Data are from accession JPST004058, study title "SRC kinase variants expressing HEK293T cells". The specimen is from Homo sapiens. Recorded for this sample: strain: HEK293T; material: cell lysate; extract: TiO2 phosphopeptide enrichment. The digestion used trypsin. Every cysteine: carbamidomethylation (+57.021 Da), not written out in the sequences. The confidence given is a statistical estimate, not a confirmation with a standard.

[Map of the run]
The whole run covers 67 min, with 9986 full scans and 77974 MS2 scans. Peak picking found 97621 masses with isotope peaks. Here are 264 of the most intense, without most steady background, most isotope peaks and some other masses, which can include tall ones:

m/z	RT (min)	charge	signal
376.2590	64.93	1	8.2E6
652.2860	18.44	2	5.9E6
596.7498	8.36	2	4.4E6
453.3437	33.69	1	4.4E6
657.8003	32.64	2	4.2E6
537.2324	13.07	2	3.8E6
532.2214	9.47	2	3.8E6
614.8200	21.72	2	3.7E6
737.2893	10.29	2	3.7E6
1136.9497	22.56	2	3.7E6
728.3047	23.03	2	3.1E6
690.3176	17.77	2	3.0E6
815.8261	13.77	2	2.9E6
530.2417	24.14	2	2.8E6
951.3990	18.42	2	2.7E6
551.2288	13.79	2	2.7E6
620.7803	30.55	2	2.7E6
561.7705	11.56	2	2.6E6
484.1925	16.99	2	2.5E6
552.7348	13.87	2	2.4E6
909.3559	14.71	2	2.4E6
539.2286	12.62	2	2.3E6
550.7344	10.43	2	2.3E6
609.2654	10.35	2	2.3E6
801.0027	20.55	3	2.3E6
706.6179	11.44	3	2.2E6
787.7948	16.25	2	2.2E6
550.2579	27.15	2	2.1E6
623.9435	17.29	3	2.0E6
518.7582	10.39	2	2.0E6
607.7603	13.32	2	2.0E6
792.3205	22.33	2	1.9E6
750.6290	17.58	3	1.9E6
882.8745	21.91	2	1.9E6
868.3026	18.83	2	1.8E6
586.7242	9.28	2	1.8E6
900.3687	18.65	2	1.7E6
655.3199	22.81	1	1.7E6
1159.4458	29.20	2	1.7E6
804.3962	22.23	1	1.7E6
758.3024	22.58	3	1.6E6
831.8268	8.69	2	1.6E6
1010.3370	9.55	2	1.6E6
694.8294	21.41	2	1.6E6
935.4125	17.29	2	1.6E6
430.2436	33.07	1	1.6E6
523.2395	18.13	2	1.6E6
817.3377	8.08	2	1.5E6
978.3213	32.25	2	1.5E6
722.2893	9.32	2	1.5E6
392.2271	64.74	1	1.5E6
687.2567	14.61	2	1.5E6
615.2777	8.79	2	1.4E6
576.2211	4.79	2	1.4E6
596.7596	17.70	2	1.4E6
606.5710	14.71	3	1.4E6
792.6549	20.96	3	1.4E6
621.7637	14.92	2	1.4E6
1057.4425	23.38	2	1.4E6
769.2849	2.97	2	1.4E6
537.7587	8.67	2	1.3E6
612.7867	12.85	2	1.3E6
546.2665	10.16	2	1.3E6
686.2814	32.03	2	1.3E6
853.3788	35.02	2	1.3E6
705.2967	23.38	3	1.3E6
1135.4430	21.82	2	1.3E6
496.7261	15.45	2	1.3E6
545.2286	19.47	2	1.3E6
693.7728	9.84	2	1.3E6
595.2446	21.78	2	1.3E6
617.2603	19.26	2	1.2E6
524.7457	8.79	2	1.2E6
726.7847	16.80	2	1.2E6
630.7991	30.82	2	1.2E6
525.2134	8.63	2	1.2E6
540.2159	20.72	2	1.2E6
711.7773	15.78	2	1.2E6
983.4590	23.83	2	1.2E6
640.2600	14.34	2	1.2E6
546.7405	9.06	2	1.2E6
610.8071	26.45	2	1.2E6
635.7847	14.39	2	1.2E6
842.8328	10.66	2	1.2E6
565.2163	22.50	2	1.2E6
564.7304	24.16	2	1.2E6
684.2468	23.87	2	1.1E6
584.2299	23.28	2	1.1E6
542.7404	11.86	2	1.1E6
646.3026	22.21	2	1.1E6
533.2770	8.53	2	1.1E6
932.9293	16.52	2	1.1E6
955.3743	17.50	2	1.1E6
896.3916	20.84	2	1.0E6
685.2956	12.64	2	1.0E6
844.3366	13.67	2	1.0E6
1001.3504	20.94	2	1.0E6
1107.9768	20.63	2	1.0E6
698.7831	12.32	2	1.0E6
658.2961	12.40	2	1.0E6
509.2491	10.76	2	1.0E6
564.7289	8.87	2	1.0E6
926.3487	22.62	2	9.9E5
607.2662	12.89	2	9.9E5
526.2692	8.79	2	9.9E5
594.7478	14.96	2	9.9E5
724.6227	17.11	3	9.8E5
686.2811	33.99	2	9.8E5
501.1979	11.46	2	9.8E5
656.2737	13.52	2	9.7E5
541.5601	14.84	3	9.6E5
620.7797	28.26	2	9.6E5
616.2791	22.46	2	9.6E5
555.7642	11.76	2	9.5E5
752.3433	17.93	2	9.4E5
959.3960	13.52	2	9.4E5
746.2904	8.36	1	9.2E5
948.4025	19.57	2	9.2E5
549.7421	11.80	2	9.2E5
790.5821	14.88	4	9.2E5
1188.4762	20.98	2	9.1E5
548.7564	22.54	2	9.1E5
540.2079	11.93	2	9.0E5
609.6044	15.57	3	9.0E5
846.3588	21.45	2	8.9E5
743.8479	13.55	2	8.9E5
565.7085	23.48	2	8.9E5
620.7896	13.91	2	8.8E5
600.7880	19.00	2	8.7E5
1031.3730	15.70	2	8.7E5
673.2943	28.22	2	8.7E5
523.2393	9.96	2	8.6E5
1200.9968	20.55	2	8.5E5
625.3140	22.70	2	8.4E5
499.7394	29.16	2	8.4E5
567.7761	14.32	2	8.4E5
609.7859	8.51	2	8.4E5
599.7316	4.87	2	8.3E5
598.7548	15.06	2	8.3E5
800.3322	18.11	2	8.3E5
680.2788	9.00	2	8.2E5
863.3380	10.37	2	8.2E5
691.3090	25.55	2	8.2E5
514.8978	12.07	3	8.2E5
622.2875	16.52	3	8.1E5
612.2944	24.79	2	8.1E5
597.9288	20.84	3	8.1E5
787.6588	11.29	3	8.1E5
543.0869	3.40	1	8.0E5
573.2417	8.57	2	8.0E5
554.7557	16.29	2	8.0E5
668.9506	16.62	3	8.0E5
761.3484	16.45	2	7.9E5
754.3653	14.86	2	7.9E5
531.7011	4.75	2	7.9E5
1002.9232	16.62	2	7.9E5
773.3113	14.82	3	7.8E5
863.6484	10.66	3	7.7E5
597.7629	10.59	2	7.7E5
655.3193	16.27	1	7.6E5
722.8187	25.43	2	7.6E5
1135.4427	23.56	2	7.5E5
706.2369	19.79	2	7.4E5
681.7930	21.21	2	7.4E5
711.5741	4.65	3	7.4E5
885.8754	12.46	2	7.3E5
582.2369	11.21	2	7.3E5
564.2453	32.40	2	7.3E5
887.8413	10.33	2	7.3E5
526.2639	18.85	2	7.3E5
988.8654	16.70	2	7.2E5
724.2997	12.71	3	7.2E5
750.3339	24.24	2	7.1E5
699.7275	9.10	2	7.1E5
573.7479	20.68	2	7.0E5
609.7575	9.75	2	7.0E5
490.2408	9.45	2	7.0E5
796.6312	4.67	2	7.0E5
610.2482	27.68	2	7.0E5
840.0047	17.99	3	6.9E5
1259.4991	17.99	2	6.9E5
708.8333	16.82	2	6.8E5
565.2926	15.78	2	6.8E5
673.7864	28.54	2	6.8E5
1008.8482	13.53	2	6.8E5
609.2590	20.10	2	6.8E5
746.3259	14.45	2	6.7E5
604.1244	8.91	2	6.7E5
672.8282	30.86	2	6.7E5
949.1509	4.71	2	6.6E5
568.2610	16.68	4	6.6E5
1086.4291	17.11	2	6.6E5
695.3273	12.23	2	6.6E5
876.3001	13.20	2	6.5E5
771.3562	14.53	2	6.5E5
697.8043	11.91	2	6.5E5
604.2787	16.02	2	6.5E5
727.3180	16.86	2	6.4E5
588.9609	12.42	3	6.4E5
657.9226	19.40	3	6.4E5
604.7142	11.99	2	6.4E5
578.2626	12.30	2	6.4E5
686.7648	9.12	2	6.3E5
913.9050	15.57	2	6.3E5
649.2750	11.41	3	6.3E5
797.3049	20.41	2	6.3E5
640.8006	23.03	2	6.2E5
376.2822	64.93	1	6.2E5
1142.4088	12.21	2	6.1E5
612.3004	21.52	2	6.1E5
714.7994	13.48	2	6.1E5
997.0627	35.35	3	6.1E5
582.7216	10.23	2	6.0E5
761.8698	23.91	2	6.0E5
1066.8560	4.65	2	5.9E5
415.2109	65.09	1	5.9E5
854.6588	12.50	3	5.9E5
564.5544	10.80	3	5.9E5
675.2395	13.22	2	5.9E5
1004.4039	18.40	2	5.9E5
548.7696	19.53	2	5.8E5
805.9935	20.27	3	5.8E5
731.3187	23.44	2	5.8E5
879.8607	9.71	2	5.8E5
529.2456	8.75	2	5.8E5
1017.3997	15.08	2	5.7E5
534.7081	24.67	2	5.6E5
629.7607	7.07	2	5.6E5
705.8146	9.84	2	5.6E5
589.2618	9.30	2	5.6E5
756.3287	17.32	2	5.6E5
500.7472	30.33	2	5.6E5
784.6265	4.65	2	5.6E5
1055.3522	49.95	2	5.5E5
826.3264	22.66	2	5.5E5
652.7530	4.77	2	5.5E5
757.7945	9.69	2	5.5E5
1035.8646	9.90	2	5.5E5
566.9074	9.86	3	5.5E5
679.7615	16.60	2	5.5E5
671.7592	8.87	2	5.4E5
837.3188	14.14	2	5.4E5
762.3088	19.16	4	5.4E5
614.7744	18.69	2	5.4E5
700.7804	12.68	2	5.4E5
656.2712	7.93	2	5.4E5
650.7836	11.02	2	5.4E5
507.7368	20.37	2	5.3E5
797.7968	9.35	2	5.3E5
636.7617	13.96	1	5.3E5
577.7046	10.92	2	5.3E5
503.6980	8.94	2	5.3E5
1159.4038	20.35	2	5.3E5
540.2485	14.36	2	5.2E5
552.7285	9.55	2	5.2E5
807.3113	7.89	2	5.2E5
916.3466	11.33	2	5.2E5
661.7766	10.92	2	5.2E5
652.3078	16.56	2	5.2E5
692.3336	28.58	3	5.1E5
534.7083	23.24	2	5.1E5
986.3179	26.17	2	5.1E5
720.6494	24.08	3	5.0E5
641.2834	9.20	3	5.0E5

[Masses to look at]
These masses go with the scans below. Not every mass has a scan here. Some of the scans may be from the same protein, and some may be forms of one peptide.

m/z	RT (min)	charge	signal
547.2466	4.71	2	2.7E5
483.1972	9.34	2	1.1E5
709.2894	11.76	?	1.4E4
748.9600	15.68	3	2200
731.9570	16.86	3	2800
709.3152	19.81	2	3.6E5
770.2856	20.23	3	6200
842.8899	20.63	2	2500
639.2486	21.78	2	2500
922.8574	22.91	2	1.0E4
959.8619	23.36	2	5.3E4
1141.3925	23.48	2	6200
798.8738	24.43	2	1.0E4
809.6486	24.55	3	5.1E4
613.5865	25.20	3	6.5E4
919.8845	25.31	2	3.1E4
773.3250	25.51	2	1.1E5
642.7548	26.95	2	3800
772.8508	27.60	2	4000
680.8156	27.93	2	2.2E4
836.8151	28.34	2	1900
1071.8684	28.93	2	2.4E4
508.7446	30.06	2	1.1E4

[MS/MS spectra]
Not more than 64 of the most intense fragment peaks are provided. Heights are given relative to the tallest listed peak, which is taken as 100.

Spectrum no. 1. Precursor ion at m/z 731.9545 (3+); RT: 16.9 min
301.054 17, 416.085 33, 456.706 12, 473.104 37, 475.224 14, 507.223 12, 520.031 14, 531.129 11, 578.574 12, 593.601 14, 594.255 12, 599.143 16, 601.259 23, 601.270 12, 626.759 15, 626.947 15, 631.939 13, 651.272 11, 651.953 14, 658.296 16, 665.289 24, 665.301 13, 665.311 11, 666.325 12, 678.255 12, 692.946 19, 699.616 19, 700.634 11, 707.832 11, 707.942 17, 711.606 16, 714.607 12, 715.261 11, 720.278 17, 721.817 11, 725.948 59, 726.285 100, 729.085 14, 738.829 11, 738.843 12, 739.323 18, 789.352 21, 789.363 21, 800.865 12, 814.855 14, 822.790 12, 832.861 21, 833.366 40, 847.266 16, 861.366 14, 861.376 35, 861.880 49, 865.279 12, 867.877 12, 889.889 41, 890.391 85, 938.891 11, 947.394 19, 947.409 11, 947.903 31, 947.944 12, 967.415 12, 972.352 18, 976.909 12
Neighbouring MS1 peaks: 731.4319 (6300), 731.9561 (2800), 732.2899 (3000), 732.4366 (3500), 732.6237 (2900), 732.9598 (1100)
Peptide candidates:
- Y(ph)GDGGSTFQSTTGHCVHM(ox)R, 98%
Protein: Heterogeneous nuclear ribonucleoprotein H (HNRNPH1, P31943)
Ion assignments: y7²⁺ = 456.706, y8²⁺ = 507.223, y10²⁺ = 601.259, y11²⁺ = 665.289, y12²⁺ = 738.829, y13²⁺ = 789.352, y14²⁺ = 832.861, y15²⁺ = 861.376, y16²⁺ = 889.889, y17²⁺ = 947.409, y17³⁺ = 631.939, b2 = 301.054, b3 = 416.085, b4 = 473.104, b8 = 865.279, y8-CH4SO²⁺ = 475.224, y14-CH4SO²⁺ = 800.865, y17-NH3²⁺ = 938.891, y18-NH3²⁺ = 967.415, b6-H2O = 599.143, b8-H2O = 847.266, prec-H2O³⁺ = 725.948, prec-NH3³⁺ = 726.285, y14²⁺ 13C = 833.366, y15²⁺ 13C = 861.880, y16²⁺ 13C = 890.391

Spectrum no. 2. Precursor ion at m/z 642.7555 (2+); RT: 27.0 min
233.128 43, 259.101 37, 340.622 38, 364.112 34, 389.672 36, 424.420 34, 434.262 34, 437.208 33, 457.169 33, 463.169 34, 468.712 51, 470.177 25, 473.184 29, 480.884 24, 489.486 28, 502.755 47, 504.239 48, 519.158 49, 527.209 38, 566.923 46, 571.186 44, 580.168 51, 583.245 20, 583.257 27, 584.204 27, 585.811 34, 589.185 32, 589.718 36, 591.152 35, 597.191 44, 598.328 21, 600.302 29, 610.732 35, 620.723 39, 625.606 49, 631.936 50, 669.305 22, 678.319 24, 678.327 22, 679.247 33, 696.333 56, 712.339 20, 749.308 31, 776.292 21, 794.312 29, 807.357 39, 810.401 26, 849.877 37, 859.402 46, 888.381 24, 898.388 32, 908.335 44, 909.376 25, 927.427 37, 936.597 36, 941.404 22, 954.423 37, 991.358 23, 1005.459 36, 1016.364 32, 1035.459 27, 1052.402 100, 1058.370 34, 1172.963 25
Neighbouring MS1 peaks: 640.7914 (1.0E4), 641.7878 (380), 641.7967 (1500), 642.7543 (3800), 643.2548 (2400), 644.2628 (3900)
Peptide candidates:
- GGS(ph)GSGPTIEEVD, 40%
- GGSGS(ph)GPTIEEVD, 35%
- GGSGSGPT(ph)IEEVD, 15%
The peaks do not settle the modification site.
Protein: Heat shock 70 kDa protein 1A (HSPA1A, P0DMV8)
Ion assignments, taking the likeliest candidate: y8 = 859.402, b7 = 580.168, b9 = 794.312, b11 = 1052.402, y4-H2O = 473.184, b8-H3PO4 = 583.245, b9-H3PO4 = 696.333, b9-H2O = 776.292, b11-H3PO4 = 954.423

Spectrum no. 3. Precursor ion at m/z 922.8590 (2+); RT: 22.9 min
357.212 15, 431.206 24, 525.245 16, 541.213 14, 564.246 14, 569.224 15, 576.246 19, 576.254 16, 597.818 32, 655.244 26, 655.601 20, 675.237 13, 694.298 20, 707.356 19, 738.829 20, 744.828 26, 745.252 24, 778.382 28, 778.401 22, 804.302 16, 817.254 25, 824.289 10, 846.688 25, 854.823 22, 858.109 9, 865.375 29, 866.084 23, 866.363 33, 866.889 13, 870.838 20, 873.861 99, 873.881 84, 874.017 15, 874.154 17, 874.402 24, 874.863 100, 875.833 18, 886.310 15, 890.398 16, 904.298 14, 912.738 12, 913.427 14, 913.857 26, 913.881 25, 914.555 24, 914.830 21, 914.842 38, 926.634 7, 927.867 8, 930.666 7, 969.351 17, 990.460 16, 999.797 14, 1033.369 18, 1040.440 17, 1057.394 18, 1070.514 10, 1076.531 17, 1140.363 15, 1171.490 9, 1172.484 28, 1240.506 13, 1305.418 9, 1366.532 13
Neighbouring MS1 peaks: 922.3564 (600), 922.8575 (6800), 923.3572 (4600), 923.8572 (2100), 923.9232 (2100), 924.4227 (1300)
Peptide candidates:
- HTGPNS(ph)PDT(ph)ANDGFVR, 80%
- HT(ph)GPNSPDT(ph)ANDGFVR, 5%
The peaks do not settle the modification site.
Protein: Heterogeneous nuclear ribonucleoprotein H (HNRNPH1, P31943) (or a close relative)
Ion assignments, taking the likeliest candidate: y6 = 707.356, y7 = 778.382, y10 = 1171.490, b8 = 886.310, y8-H3PO4²⁺ = 431.206, y9-NH3 = 1057.394, y11-H3PO4 = 1240.506, b6-H3PO4 = 576.254, b9-H3PO4 = 969.351, prec-H3PO4²⁺ = 873.861, prec-H2O²⁺ = 913.857

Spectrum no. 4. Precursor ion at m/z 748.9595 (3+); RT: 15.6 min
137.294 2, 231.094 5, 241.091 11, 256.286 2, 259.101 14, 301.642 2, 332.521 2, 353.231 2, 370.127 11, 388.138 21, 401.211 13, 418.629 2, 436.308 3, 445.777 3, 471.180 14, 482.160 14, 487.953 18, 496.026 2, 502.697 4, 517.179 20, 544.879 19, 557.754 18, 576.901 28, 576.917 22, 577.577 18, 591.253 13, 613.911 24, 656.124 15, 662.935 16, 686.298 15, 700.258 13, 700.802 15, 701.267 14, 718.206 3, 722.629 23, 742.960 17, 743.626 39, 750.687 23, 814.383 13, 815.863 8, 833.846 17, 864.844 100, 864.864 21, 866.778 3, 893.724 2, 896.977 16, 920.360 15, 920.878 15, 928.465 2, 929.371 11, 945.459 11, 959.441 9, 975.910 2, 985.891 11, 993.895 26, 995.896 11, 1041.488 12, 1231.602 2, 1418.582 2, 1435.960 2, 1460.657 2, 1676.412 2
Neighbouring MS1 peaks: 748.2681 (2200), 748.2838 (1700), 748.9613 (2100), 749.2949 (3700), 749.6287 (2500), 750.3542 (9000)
Peptide candidates:
- EEEEPM(ox)DTSS(ph)VTHTEHYK, 50%
- EEEEPM(ox)DTS(ph)SVTHTEHYK, 15%
- EEEEPM(ox)DTSSVT(ph)HTEHYK, 10%
- EEEEPM(ox)DT(ph)SSVTHTEHYK, 5%
The peaks do not settle the modification site.
Protein: Heterogeneous nuclear ribonucleoprotein R (HNRNPR, O43390)
Ion assignments, taking the likeliest candidate: y6 = 814.383, y9²⁺ = 591.253, y14²⁺ = 864.844, y15²⁺ = 929.371, y16²⁺ = 993.895, y16³⁺ = 662.935, b3 = 388.138, b4 = 517.179, y14-H3PO4²⁺ = 815.863, y15-H2O²⁺ = 920.360, b3-H2O = 370.127, a2 = 231.094, prec-H2O³⁺ = 742.960

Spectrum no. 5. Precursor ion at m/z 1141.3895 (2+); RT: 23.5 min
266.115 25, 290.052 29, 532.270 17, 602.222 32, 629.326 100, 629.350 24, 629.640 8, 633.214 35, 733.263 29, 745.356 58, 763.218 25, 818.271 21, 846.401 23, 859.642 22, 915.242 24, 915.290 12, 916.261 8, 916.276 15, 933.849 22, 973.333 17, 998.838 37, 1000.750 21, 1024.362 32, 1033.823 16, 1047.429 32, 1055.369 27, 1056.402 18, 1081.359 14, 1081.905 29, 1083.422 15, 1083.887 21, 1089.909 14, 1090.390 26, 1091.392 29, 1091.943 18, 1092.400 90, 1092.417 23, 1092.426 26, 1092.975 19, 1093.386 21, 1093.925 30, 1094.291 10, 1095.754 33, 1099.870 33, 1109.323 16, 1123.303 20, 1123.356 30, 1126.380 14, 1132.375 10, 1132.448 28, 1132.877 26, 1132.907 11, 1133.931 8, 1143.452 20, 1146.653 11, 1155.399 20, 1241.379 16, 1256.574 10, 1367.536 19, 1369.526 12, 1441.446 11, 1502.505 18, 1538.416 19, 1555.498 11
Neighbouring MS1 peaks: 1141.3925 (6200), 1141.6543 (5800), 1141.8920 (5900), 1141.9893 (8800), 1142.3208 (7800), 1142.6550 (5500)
Peptide candidates:
- TWDDDS(ph)DPES(ph)ETDPDAQAK, 40%
- TWDDDS(ph)DPESET(ph)DPDAQAK, 20%
- T(ph)WDDDSDPES(ph)ETDPDAQAK, 15%
- T(ph)WDDDSDPESET(ph)DPDAQAK, 10%
The peaks do not settle the modification site.
Protein: F-box/WD repeat-containing protein 9 (FBXW9, Q5XUX1)
Ion assignments, taking the likeliest candidate: y5 = 532.270, y6 = 629.326, y12 = 1367.536, b5 = 633.214, b7 = 915.242, b12 = 1538.416, y13-NH3²⁺ = 733.263, b9-H2O = 1123.303, b13-H3PO4 = 1555.498, prec-H3PO4²⁺ = 1092.400, prec-H2O²⁺ = 1132.375, prec-NH3²⁺ = 1132.877

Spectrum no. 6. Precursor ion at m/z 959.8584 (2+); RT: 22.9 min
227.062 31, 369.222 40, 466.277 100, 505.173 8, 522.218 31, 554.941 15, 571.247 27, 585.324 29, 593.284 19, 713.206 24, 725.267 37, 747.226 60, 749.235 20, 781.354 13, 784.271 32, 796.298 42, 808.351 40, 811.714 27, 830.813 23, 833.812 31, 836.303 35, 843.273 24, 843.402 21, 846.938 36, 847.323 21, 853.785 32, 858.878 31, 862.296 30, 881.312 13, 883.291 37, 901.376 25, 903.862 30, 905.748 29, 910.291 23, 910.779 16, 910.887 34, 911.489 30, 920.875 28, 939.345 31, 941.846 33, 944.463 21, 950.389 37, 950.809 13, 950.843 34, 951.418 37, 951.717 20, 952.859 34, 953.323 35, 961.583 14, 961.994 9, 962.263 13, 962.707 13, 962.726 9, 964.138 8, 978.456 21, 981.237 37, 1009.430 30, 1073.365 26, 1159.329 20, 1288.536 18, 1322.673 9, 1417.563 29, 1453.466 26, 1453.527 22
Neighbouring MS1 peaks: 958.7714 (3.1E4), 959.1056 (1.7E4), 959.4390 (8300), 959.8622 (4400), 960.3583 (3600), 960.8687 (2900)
Peptide candidates:
- STAY(ph)EDYYY(ph)HPPPR, 40%
- STAY(ph)EDYY(ph)YHPPPR, 30%
- S(ph)TAYEDYY(ph)YHPPPR, 10%
- S(ph)TAYEDYYY(ph)HPPPR, 10%
The peaks do not settle the modification site.
Protein: Heterogeneous nuclear ribonucleoprotein R (HNRNPR, O43390)
Ion assignments, taking the likeliest candidate: y3 = 369.222, y4 = 466.277, y7 = 1009.430, b6 = 747.226, b7 = 910.291, b8 = 1073.365, b10 = 1453.466, prec-H3PO4²⁺ = 910.887, prec-H2O²⁺ = 950.843

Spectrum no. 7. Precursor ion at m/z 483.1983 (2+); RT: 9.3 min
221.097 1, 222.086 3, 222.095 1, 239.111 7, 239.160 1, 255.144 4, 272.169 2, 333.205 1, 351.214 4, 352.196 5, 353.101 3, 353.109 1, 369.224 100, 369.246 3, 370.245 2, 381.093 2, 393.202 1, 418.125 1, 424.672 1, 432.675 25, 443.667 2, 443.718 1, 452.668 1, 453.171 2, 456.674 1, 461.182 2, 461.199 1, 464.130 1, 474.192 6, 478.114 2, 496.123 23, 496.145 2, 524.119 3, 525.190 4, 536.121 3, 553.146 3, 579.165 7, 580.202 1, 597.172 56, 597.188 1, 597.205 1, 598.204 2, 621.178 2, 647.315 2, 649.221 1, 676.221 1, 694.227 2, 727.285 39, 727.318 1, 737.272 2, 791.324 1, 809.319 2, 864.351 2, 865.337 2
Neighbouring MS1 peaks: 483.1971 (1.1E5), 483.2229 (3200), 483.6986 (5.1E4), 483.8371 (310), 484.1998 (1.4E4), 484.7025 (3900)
Peptide candidates:
- THY(ph)DPPR, 99%
Protein: Heterogeneous nuclear ribonucleoprotein H (HNRNPH1, P31943) (or a close relative)
Ion assignments: y2 = 272.169, y3 = 369.224, y5 = 727.285, y6 = 864.351, y6²⁺ = 432.675, b2 = 239.111, b4 = 597.172, b5 = 694.227, y2-NH3 = 255.144, y3-H2O = 351.214, y3-NH3 = 352.196, b3-H2O = 464.130, b4-H2O = 579.165, b5-H2O = 676.221, prec-H2O²⁺ = 474.192, internal-HY(ph)D = 496.123

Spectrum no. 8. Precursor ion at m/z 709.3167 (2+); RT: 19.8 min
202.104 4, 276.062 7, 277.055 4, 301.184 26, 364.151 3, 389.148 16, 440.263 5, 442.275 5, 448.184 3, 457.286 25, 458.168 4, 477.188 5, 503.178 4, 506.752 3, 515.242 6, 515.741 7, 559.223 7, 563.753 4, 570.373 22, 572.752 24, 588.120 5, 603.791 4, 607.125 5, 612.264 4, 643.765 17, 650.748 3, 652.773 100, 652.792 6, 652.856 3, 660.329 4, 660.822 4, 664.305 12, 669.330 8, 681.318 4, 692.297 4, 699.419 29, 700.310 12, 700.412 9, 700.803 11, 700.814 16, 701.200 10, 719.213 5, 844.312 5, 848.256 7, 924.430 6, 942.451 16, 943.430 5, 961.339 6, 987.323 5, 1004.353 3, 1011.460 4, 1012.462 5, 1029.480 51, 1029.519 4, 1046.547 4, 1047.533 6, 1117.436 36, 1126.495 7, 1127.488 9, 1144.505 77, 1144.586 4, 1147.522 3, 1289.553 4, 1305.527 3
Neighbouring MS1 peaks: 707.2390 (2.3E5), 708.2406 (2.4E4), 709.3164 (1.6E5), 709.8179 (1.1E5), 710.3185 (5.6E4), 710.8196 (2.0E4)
Peptide candidates:
- LCDSY(ph)EIRPGK, 99%
Protein: Heterogeneous nuclear ribonucleoprotein R (HNRNPR, O43390)
Ion assignments: y3 = 301.184, y4 = 457.286, y5 = 570.373, y6 = 699.419, y7 = 942.451, y8 = 1029.480, y8²⁺ = 515.242, y9 = 1144.505, y9²⁺ = 572.752, y10²⁺ = 652.773, b3 = 389.148, b5 = 719.213, b6 = 848.256, b7 = 961.339, b8 = 1117.436, b8²⁺ = 559.223, y4-NH3 = 440.263, y7-H2O = 924.430, y8-H2O = 1011.460, y8-NH3 = 1012.462, y9-H2O = 1126.495, y9-NH3 = 1127.488, y9-H2O²⁺ = 563.753, y10-H2O²⁺ = 643.765, b4-H2O = 458.168, b5-H2O = 701.200, prec-H3PO4²⁺ = 660.329, prec-H2O²⁺ = 700.310, prec-NH3²⁺ = 700.803, y8²⁺ 13C = 515.741, prec-H2O²⁺ 13C = 700.814

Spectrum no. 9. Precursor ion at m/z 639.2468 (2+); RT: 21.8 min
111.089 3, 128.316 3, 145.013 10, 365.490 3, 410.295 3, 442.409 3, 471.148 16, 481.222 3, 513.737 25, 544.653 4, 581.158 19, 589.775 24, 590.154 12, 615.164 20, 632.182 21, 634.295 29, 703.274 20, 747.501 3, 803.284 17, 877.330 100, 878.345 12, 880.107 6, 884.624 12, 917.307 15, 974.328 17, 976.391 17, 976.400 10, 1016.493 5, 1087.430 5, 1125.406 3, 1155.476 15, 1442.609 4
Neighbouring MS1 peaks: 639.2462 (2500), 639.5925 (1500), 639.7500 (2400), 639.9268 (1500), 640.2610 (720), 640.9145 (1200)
Peptide candidates:
- DGEVY(ph)CIDAR, 90%
Protein: Histone-lysine N-methyltransferase EHMT2 (EHMT2, Q96KQ7) (or a close relative)
Ion assignments: y5 = 634.295, y6 = 877.330, y7 = 976.400, b7 = 917.307, y8-H2O = 1087.430, internal-EVY(ph)C = 632.182

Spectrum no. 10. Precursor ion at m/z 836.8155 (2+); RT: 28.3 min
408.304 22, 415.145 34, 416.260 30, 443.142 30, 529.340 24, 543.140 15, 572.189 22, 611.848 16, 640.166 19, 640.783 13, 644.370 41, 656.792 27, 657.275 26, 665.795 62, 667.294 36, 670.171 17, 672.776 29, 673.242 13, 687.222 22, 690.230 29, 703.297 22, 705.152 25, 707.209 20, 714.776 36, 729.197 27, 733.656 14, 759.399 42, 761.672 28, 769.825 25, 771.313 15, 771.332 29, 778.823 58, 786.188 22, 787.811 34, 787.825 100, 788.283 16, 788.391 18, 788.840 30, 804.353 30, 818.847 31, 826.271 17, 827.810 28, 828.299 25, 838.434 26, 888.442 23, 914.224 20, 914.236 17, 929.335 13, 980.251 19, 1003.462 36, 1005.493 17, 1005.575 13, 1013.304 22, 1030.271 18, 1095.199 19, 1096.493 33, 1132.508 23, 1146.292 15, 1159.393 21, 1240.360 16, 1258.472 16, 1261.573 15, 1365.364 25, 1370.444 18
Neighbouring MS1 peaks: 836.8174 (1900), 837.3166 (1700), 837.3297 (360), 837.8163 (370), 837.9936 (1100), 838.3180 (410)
Peptide candidates:
- DES(ph)EEDEDDLLQR, 99%
Protein: U3 small nucleolar RNA-associated protein 18 homolog (UTP18, Q9Y5J1)
Ion assignments: y3 = 416.260, y4 = 529.340, y5 = 644.370, y6 = 759.399, y7 = 888.442, y8 = 1003.462, y9 = 1132.508, y11²⁺ = 714.776, b7 = 914.224, b11 = 1370.444, y11-H3PO4²⁺ = 665.795, b4-H3PO4 = 443.142, b5-H3PO4 = 572.189, b10-H3PO4 = 1159.393, prec-H3PO4²⁺ = 787.825, prec-H2O²⁺ = 827.810, prec-NH3²⁺ = 828.299

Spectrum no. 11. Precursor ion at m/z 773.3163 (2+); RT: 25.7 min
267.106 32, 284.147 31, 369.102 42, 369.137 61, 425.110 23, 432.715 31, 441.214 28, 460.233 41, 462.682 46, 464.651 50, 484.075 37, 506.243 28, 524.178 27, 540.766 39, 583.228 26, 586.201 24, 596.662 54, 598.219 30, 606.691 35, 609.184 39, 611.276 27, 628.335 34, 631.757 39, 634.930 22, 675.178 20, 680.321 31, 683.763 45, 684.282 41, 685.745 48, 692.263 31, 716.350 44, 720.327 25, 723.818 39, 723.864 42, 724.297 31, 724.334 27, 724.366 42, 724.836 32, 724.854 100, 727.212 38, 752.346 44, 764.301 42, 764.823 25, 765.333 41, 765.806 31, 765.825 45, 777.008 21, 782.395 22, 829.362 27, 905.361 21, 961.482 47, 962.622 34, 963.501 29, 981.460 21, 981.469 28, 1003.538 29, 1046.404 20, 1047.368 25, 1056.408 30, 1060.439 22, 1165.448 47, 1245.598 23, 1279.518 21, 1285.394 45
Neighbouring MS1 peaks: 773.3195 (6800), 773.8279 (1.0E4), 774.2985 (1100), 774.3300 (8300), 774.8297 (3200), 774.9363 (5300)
Peptide candidates:
- EHPNYVDCY(ph)LR, 40%
- EHPNY(ph)VDCYLR, 15%
The peaks do not settle the modification site.
Protein: RNA polymerase-associated protein CTR9 homolog (CTR9, Q6PD62), if the peptide is right
Ion assignments, taking the likeliest candidate: y6 = 905.361, y9 = 1279.518, b2 = 267.106, y8-NH3 = 1165.448, y8-NH3²⁺ = 583.228, y9-NH3²⁺ = 631.757, prec-H3PO4²⁺ = 724.334, prec-H2O²⁺ = 764.301, prec-H3PO4²⁺ 13C = 724.836

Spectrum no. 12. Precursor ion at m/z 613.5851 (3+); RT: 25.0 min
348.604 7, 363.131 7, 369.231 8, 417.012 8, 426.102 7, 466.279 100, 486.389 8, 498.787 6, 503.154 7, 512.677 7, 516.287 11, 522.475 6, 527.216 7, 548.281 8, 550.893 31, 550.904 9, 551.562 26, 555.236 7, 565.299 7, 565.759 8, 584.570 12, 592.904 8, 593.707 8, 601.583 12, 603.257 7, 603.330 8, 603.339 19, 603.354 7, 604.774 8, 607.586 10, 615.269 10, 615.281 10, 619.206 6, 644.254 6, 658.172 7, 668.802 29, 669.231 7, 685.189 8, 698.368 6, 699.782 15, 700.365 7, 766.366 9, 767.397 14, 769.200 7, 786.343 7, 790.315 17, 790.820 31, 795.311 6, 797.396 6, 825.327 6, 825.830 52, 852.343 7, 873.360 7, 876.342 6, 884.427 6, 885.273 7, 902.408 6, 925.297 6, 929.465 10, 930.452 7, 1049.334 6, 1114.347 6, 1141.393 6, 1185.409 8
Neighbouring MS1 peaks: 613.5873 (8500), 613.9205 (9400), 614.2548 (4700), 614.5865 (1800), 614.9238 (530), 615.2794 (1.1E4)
Peptide candidates:
- STAY(ph)EDYYYHPPPR, 95%
Protein: Heterogeneous nuclear ribonucleoprotein R (HNRNPR, O43390)
Ion assignments: y3 = 369.231, y4 = 466.279, y5 = 603.339, y7 = 929.465, y10²⁺ = 668.802, y11²⁺ = 790.315, y11³⁺ = 527.216, y12²⁺ = 825.830, y12³⁺ = 550.893, b4 = 503.154, prec-H2O³⁺ = 607.586, y11²⁺ 13C = 790.820

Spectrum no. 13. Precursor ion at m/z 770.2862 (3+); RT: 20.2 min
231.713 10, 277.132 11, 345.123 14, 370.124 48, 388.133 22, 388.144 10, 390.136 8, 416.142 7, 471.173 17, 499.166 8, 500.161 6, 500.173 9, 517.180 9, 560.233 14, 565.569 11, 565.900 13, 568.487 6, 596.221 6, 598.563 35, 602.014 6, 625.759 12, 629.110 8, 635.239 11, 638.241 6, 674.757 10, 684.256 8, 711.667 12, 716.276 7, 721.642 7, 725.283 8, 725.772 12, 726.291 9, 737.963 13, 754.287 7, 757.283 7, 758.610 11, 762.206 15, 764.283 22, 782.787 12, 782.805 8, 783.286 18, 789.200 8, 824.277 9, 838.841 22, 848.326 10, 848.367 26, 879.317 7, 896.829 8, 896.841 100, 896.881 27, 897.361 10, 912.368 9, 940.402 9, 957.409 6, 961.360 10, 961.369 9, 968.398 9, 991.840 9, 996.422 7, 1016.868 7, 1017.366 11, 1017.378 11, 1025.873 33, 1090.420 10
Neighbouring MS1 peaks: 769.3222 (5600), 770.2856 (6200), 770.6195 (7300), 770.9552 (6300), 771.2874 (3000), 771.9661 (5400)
Peptide candidates:
- EEEEPMDTS(ph)SVTHTEHY(ph)K, 30%
- EEEEPMDTSS(ph)VTHTEHY(ph)K, 25%
- EEEEPMDTSSVT(ph)HTEHY(ph)K, 20%
The peaks do not settle the modification site.
Protein: Heterogeneous nuclear ribonucleoprotein R (HNRNPR, O43390), if the peptide is right
Ion assignments, taking the likeliest candidate: y2 = 390.136, y5 = 757.283, y10²⁺ = 674.757, y11²⁺ = 725.283, y12²⁺ = 782.787, y13²⁺ = 848.326, y14²⁺ = 896.841, y16²⁺ = 1025.873, y16³⁺ = 684.256, y17²⁺ = 1090.420, b3 = 388.133, b4 = 517.180, b8 = 961.360, y4-H2O = 638.241, y10-H3PO4²⁺ = 625.759, y11-H2O²⁺ = 716.276, y15-H3PO4²⁺ = 912.368, y16-H2O²⁺ = 1016.868, y16-NH3²⁺ = 1017.366, b3-H2O = 370.124, b4-H2O = 499.166, b5-H2O = 596.221, prec-H2O³⁺ = 764.283, y12²⁺ 13C = 783.286, y16-H2O²⁺ 13C = 1017.378

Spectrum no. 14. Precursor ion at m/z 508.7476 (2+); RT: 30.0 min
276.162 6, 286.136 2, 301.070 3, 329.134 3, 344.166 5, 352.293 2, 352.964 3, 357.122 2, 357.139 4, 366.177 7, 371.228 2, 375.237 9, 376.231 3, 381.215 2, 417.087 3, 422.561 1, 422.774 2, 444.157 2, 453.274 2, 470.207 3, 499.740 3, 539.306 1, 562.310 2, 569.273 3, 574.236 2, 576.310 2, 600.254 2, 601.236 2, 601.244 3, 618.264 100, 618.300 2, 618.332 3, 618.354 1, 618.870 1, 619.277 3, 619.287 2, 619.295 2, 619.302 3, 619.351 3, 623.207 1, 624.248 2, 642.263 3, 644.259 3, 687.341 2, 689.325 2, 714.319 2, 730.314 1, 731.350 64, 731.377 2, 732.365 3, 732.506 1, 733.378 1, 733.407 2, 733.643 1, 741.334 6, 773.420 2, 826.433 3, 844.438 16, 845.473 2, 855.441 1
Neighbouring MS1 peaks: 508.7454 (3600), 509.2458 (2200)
Peptide candidates:
- GDIIY(ph)VTR, 99%
Protein: Rho guanine nucleotide exchange factor 6 (ARHGEF6, Q15052)
Ion assignments: y2 = 276.162, y3 = 375.237, y4 = 618.264, y5 = 731.350, y5²⁺ = 366.177, y6 = 844.438, b3 = 286.136, b5 = 642.263, b6 = 741.334, y4-H2O = 600.254, y4-NH3 = 601.236, y5-NH3 = 714.319, y6-H2O = 826.433, b4-H2O = 381.215, b5-H2O = 624.248, prec-H2O²⁺ = 499.740, internal-IY(ph) = 357.122, internal-Y(ph)VT = 444.157, internal-IIY(ph) = 470.207, internal-IIY(ph)V = 569.273

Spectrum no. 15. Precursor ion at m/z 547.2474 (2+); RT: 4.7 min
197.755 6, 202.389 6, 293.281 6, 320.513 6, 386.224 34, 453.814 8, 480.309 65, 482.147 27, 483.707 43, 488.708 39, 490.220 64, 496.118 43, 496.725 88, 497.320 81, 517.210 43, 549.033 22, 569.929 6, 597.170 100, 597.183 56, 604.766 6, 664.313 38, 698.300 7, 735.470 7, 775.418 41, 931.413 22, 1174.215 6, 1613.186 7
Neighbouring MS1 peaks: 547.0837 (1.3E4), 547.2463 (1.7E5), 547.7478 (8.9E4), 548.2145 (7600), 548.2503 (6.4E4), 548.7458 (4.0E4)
Peptide candidates:
- T(ph)HYDPPRK, 50%
- THY(ph)DPPRK, 40%
The peaks do not settle the modification site.
Protein: Heterogeneous nuclear ribonucleoprotein H (HNRNPH1, P31943) (or a close relative)
Ion assignments, taking the likeliest candidate: y4 = 497.320, y6 = 775.418, b3 = 482.147, b4 = 597.170

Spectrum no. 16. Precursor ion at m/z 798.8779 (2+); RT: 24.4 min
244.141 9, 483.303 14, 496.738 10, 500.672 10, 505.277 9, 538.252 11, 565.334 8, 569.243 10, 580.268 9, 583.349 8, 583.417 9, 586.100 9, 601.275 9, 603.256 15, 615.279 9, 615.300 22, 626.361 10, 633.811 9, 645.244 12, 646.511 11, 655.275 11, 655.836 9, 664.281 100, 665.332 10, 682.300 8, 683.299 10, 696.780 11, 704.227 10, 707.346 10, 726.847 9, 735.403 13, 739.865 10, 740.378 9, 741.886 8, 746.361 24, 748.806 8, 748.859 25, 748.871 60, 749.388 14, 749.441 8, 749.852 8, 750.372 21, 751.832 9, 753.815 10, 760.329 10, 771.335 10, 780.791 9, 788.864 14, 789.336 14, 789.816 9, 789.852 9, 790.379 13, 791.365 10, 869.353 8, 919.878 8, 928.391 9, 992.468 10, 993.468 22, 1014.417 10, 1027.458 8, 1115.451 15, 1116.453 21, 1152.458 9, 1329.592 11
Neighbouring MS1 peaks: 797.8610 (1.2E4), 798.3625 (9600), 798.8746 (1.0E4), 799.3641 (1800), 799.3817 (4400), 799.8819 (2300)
Peptide candidates:
- PAVTLTST(ph)PTQGESK, 45%
- PAVTLTS(ph)TPTQGESK, 20%
The peaks do not settle the modification site.
Protein: Chromodomain-helicase-DNA-binding protein 8 (CHD8, Q9HCK8), if the peptide is right
Ion assignments, taking the likeliest candidate: y7 = 746.361, y9 = 1014.417, y10 = 1115.451, y12 = 1329.592, b6 = 583.349, b6-H2O = 565.334, prec-NH3²⁺ = 790.379, y10 13C = 1116.453

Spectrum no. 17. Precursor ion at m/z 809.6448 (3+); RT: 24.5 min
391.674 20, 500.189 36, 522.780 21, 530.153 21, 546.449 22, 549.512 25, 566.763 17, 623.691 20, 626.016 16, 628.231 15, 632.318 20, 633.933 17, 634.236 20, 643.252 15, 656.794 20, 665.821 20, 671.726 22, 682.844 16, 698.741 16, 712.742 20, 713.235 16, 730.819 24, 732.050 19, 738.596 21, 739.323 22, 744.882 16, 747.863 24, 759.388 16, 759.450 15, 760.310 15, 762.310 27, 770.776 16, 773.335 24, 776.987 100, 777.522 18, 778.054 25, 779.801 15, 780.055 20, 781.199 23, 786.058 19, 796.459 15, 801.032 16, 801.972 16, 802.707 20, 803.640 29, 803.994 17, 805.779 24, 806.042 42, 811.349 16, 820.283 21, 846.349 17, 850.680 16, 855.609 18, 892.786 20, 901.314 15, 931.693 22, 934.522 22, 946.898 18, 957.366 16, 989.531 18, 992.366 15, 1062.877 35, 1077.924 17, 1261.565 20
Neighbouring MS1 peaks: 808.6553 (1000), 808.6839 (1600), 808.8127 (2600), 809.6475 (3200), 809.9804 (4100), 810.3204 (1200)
Peptide candidates:
- RKTSS(ph)DDES(ph)EEDEDDLLQR, 25%
- RKTS(ph)SDDES(ph)EEDEDDLLQR, 25%
- RKTS(ph)S(ph)DDESEEDEDDLLQR, 15%
- RKT(ph)SSDDES(ph)EEDEDDLLQR, 10%
The peaks do not settle the modification site.
Protein: U3 small nucleolar RNA-associated protein 18 homolog (UTP18, Q9Y5J1), if the peptide is right
Ion assignments, taking the likeliest candidate: y6 = 759.388, y9²⁺ = 566.763, y10 = 1261.565, b8²⁺ = 500.189, b11²⁺ = 712.742, b17²⁺ = 1062.877, y12-NH3²⁺ = 770.776, b16-H3PO4²⁺ = 957.366, b18-H3PO4²⁺ = 1077.924, prec-H3PO4³⁺ = 776.987, prec-H2O³⁺ = 803.640

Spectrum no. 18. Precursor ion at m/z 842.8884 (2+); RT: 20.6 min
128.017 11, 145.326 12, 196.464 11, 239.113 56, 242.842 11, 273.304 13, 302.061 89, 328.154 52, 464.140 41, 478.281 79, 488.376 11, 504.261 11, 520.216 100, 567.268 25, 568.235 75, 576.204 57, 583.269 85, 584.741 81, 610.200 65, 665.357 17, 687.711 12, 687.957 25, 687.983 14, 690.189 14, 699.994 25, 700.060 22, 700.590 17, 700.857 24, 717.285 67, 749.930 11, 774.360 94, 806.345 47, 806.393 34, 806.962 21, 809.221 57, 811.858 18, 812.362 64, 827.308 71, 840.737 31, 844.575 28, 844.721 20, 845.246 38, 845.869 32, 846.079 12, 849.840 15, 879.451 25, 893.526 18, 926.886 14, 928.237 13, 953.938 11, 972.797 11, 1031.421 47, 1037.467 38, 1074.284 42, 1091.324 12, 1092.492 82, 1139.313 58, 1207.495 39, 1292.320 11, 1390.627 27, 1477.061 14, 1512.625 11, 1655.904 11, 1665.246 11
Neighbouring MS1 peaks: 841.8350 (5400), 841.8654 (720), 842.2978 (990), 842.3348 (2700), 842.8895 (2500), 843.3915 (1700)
Peptide candidates:
- HTGPNSPDTANDGFVR, 90%
Protein: Heterogeneous nuclear ribonucleoprotein H (HNRNPH1, P31943) (or a close relative)
Ion assignments: y4 = 478.281, y15²⁺ = 774.360, b2 = 239.113, b8 = 806.345, b11 = 1092.492, b12 = 1207.495

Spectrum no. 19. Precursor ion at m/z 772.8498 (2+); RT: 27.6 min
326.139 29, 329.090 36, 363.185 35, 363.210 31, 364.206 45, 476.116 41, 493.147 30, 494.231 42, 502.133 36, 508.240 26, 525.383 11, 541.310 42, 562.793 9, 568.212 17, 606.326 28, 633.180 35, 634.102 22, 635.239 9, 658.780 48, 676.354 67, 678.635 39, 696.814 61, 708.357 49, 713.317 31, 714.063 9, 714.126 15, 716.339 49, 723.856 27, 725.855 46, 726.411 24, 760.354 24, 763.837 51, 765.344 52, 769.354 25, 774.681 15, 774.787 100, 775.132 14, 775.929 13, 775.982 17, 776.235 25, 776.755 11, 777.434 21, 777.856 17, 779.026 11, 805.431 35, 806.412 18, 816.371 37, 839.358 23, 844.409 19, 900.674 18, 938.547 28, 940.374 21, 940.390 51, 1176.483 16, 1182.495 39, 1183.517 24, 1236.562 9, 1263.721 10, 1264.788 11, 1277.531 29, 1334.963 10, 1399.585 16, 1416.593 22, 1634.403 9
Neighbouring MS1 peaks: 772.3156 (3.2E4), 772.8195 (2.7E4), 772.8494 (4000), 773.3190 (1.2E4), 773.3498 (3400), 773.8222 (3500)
Peptide candidates:
- PGLTY(ph)QEALESEK, 50%
Protein: Bromodomain adjacent to zinc finger domain protein 1A (BAZ1A, Q9NRL2), if the peptide is right
Ion assignments: y3 = 363.185, y6 = 676.354, y9 = 1176.483, y10 = 1277.531, b8 = 940.374, b10 = 1182.495, prec-H3PO4²⁺ = 723.856, prec-H2O²⁺ = 763.837

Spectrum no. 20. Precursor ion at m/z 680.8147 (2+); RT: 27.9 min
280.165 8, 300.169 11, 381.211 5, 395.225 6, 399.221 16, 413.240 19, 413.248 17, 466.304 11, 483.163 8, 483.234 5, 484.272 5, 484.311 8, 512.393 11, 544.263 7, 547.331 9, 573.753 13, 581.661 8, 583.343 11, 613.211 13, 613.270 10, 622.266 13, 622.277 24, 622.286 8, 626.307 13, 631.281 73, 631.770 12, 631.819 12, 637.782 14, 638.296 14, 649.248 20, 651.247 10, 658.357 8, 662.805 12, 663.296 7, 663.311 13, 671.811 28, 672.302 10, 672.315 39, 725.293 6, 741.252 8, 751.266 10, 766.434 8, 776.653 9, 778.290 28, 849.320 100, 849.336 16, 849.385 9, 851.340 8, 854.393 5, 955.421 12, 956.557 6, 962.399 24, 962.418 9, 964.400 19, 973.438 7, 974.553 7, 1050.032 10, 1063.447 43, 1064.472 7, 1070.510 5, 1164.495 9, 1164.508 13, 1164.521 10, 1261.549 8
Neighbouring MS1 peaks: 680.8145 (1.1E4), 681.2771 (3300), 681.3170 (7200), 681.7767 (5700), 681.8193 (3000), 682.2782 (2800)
Peptide candidates:
- VPTTLAEY(ph)CVK, 99%
Protein: Ubiquitin-conjugating enzyme E2 R1 (CDC34, P49427)
Ion assignments: y4 = 649.248, y5 = 778.290, y6 = 849.320, y7 = 962.399, y8 = 1063.447, y9 = 1164.495, y10 = 1261.549, y10²⁺ = 631.281, b4 = 399.221, b6 = 583.343, b8 = 955.421, y9-H2O²⁺ = 573.753, y10-H2O²⁺ = 622.277, b3-H2O = 280.165, b4-H2O = 381.211, prec-H3PO4²⁺ = 631.819, prec-H2O²⁺ = 671.811, prec-NH3²⁺ = 672.302, internal-PTTL = 413.240, internal-PTTLA = 484.272, prec-H2O²⁺ 13C = 672.315

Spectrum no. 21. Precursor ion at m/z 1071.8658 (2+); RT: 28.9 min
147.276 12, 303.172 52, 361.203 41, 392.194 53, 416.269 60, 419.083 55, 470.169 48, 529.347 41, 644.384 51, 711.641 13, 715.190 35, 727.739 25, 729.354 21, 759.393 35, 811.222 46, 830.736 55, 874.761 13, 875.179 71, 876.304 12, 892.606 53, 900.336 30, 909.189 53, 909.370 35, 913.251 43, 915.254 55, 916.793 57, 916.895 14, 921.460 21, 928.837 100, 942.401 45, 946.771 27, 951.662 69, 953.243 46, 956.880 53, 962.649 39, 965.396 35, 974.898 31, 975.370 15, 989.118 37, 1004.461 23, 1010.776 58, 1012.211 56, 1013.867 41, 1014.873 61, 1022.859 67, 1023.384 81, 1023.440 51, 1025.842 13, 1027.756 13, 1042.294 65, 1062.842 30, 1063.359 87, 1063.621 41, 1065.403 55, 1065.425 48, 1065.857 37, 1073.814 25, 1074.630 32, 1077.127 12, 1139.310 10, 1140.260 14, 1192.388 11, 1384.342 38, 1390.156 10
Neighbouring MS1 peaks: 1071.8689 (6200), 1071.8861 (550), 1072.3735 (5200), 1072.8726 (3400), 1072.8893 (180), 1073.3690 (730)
Peptide candidates:
- TSS(ph)DDES(ph)EEDEDDLLQR, 35%
- T(ph)SSDDES(ph)EEDEDDLLQR, 30%
- TS(ph)SDDES(ph)EEDEDDLLQR, 25%
The peaks do not settle the modification site.
Protein: U3 small nucleolar RNA-associated protein 18 homolog (UTP18, Q9Y5J1)
Ion assignments, taking the likeliest candidate: y2 = 303.172, y3 = 416.269, y4 = 529.347, y5 = 644.384, y6 = 759.393, b6 = 715.190, b9 = 1140.260, b11 = 1384.342, y15-H3PO4²⁺ = 928.837, b8-H3PO4 = 913.251, b9-H3PO4 = 1042.294, prec-H3PO4²⁺ = 1022.859, prec-H2O²⁺ = 1062.842, prec-NH3²⁺ = 1063.359

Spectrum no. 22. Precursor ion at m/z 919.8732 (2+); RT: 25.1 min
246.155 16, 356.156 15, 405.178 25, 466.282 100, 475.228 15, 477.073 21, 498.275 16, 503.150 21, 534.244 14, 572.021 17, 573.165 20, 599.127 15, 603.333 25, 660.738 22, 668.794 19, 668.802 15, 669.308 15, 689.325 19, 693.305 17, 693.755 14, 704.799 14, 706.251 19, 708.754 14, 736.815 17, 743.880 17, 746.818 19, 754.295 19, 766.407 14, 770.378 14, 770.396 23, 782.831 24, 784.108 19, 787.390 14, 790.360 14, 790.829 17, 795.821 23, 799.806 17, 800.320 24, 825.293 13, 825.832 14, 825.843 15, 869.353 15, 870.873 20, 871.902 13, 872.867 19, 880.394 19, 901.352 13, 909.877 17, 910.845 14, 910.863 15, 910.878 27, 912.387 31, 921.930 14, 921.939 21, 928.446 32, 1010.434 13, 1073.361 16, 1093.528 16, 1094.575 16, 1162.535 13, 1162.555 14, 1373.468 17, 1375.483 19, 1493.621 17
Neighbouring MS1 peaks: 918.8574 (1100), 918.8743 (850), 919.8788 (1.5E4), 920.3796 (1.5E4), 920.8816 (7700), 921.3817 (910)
Same neutral mass as scan 12, in a different charge state and at about the same time. The peaks in common include scan 12's b4, y4, y5, y10²⁺ and y12²⁺.
Peptide candidates:
- STAY(ph)EDYYYHPPPR, 70%
- S(ph)TAYEDYYYHPPPR, 10%
- STAYEDY(ph)YYHPPPR, 5%
The peaks do not settle the modification site.
Protein: Heterogeneous nuclear ribonucleoprotein R (HNRNPR, O43390)
Ion assignments, taking the likeliest candidate: y4 = 466.282, y5 = 603.333, y6 = 766.407, y10²⁺ = 668.802, y12²⁺ = 825.832, b4 = 503.150, b8 = 1073.361, b10 = 1373.468, prec-H3PO4²⁺ = 870.873, prec-H2O²⁺ = 910.863, y10²⁺ 13C = 669.308

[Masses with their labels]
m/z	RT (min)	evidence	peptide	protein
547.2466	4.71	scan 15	T(ph)HYDPPRK (site uncertain)	HNRNPH1 (or a close relative)
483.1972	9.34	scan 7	THY(ph)DPPR	HNRNPH1 (or a close relative)
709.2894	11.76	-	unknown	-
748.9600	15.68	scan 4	EEEEPM(ox)DTSS(ph)VTHTEHYK (site uncertain)	HNRNPR
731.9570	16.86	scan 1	Y(ph)GDGGSTFQSTTGHCVHM(ox)R	HNRNPH1
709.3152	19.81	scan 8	LCDSY(ph)EIRPGK	HNRNPR
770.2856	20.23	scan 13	EEEEPMDTS(ph)SVTHTEHY(ph)K (only a guess)	HNRNPR, if the peptide is right
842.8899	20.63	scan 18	HTGPNSPDTANDGFVR	HNRNPH1 (or a close relative)
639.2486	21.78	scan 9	DGEVY(ph)CIDAR	EHMT2 (or a close relative)
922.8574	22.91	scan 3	HTGPNS(ph)PDT(ph)ANDGFVR (site uncertain)	HNRNPH1 (or a close relative)
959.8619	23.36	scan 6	STAY(ph)EDYYY(ph)HPPPR (site uncertain)	HNRNPR
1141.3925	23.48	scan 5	TWDDDS(ph)DPES(ph)ETDPDAQAK (site uncertain)	FBXW9
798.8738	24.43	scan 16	PAVTLTST(ph)PTQGESK (only a guess)	CHD8, if the peptide is right
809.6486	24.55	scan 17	RKTSS(ph)DDES(ph)EEDEDDLLQR (only a guess)	UTP18, if the peptide is right
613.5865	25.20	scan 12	STAY(ph)EDYYYHPPPR	HNRNPR
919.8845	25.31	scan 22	STAY(ph)EDYYYHPPPR (site uncertain)	HNRNPR
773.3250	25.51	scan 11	EHPNYVDCY(ph)LR (only a guess)	CTR9, if the peptide is right
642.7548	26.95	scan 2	GGS(ph)GSGPTIEEVD (site uncertain)	HSPA1A
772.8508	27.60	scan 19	PGLTY(ph)QEALESEK (only a guess)	BAZ1A, if the peptide is right
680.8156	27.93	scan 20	VPTTLAEY(ph)CVK	CDC34
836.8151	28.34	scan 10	DES(ph)EEDEDDLLQR	UTP18
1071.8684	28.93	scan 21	TSS(ph)DDES(ph)EEDEDDLLQR (site uncertain)	UTP18
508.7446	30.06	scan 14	GDIIY(ph)VTR	ARHGEF6

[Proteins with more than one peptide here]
- Scans 1, 3, 7, 15 and 18: 4 peptides of Heterogeneous nuclear ribonucleoprotein H (HNRNPH1, P31943). These scans cover residues 99-114, 193-200 and 276-294 of its 449 residues. 3 of the peptides could also come from a close relative.
- Scans 4, 6, 8, 12 and 22: 3 peptides of Heterogeneous nuclear ribonucleoprotein R (HNRNPR, O43390). These scans cover residues 14-31, 225-235 and 428-441 of its 633 residues. Scan 13 may belong here too.
- Scans 10 and 21: 2 peptides of U3 small nucleolar RNA-associated protein 18 homolog (UTP18, Q9Y5J1). These scans cover residues 204-220 of its 556 residues. Scan 17 may belong here too.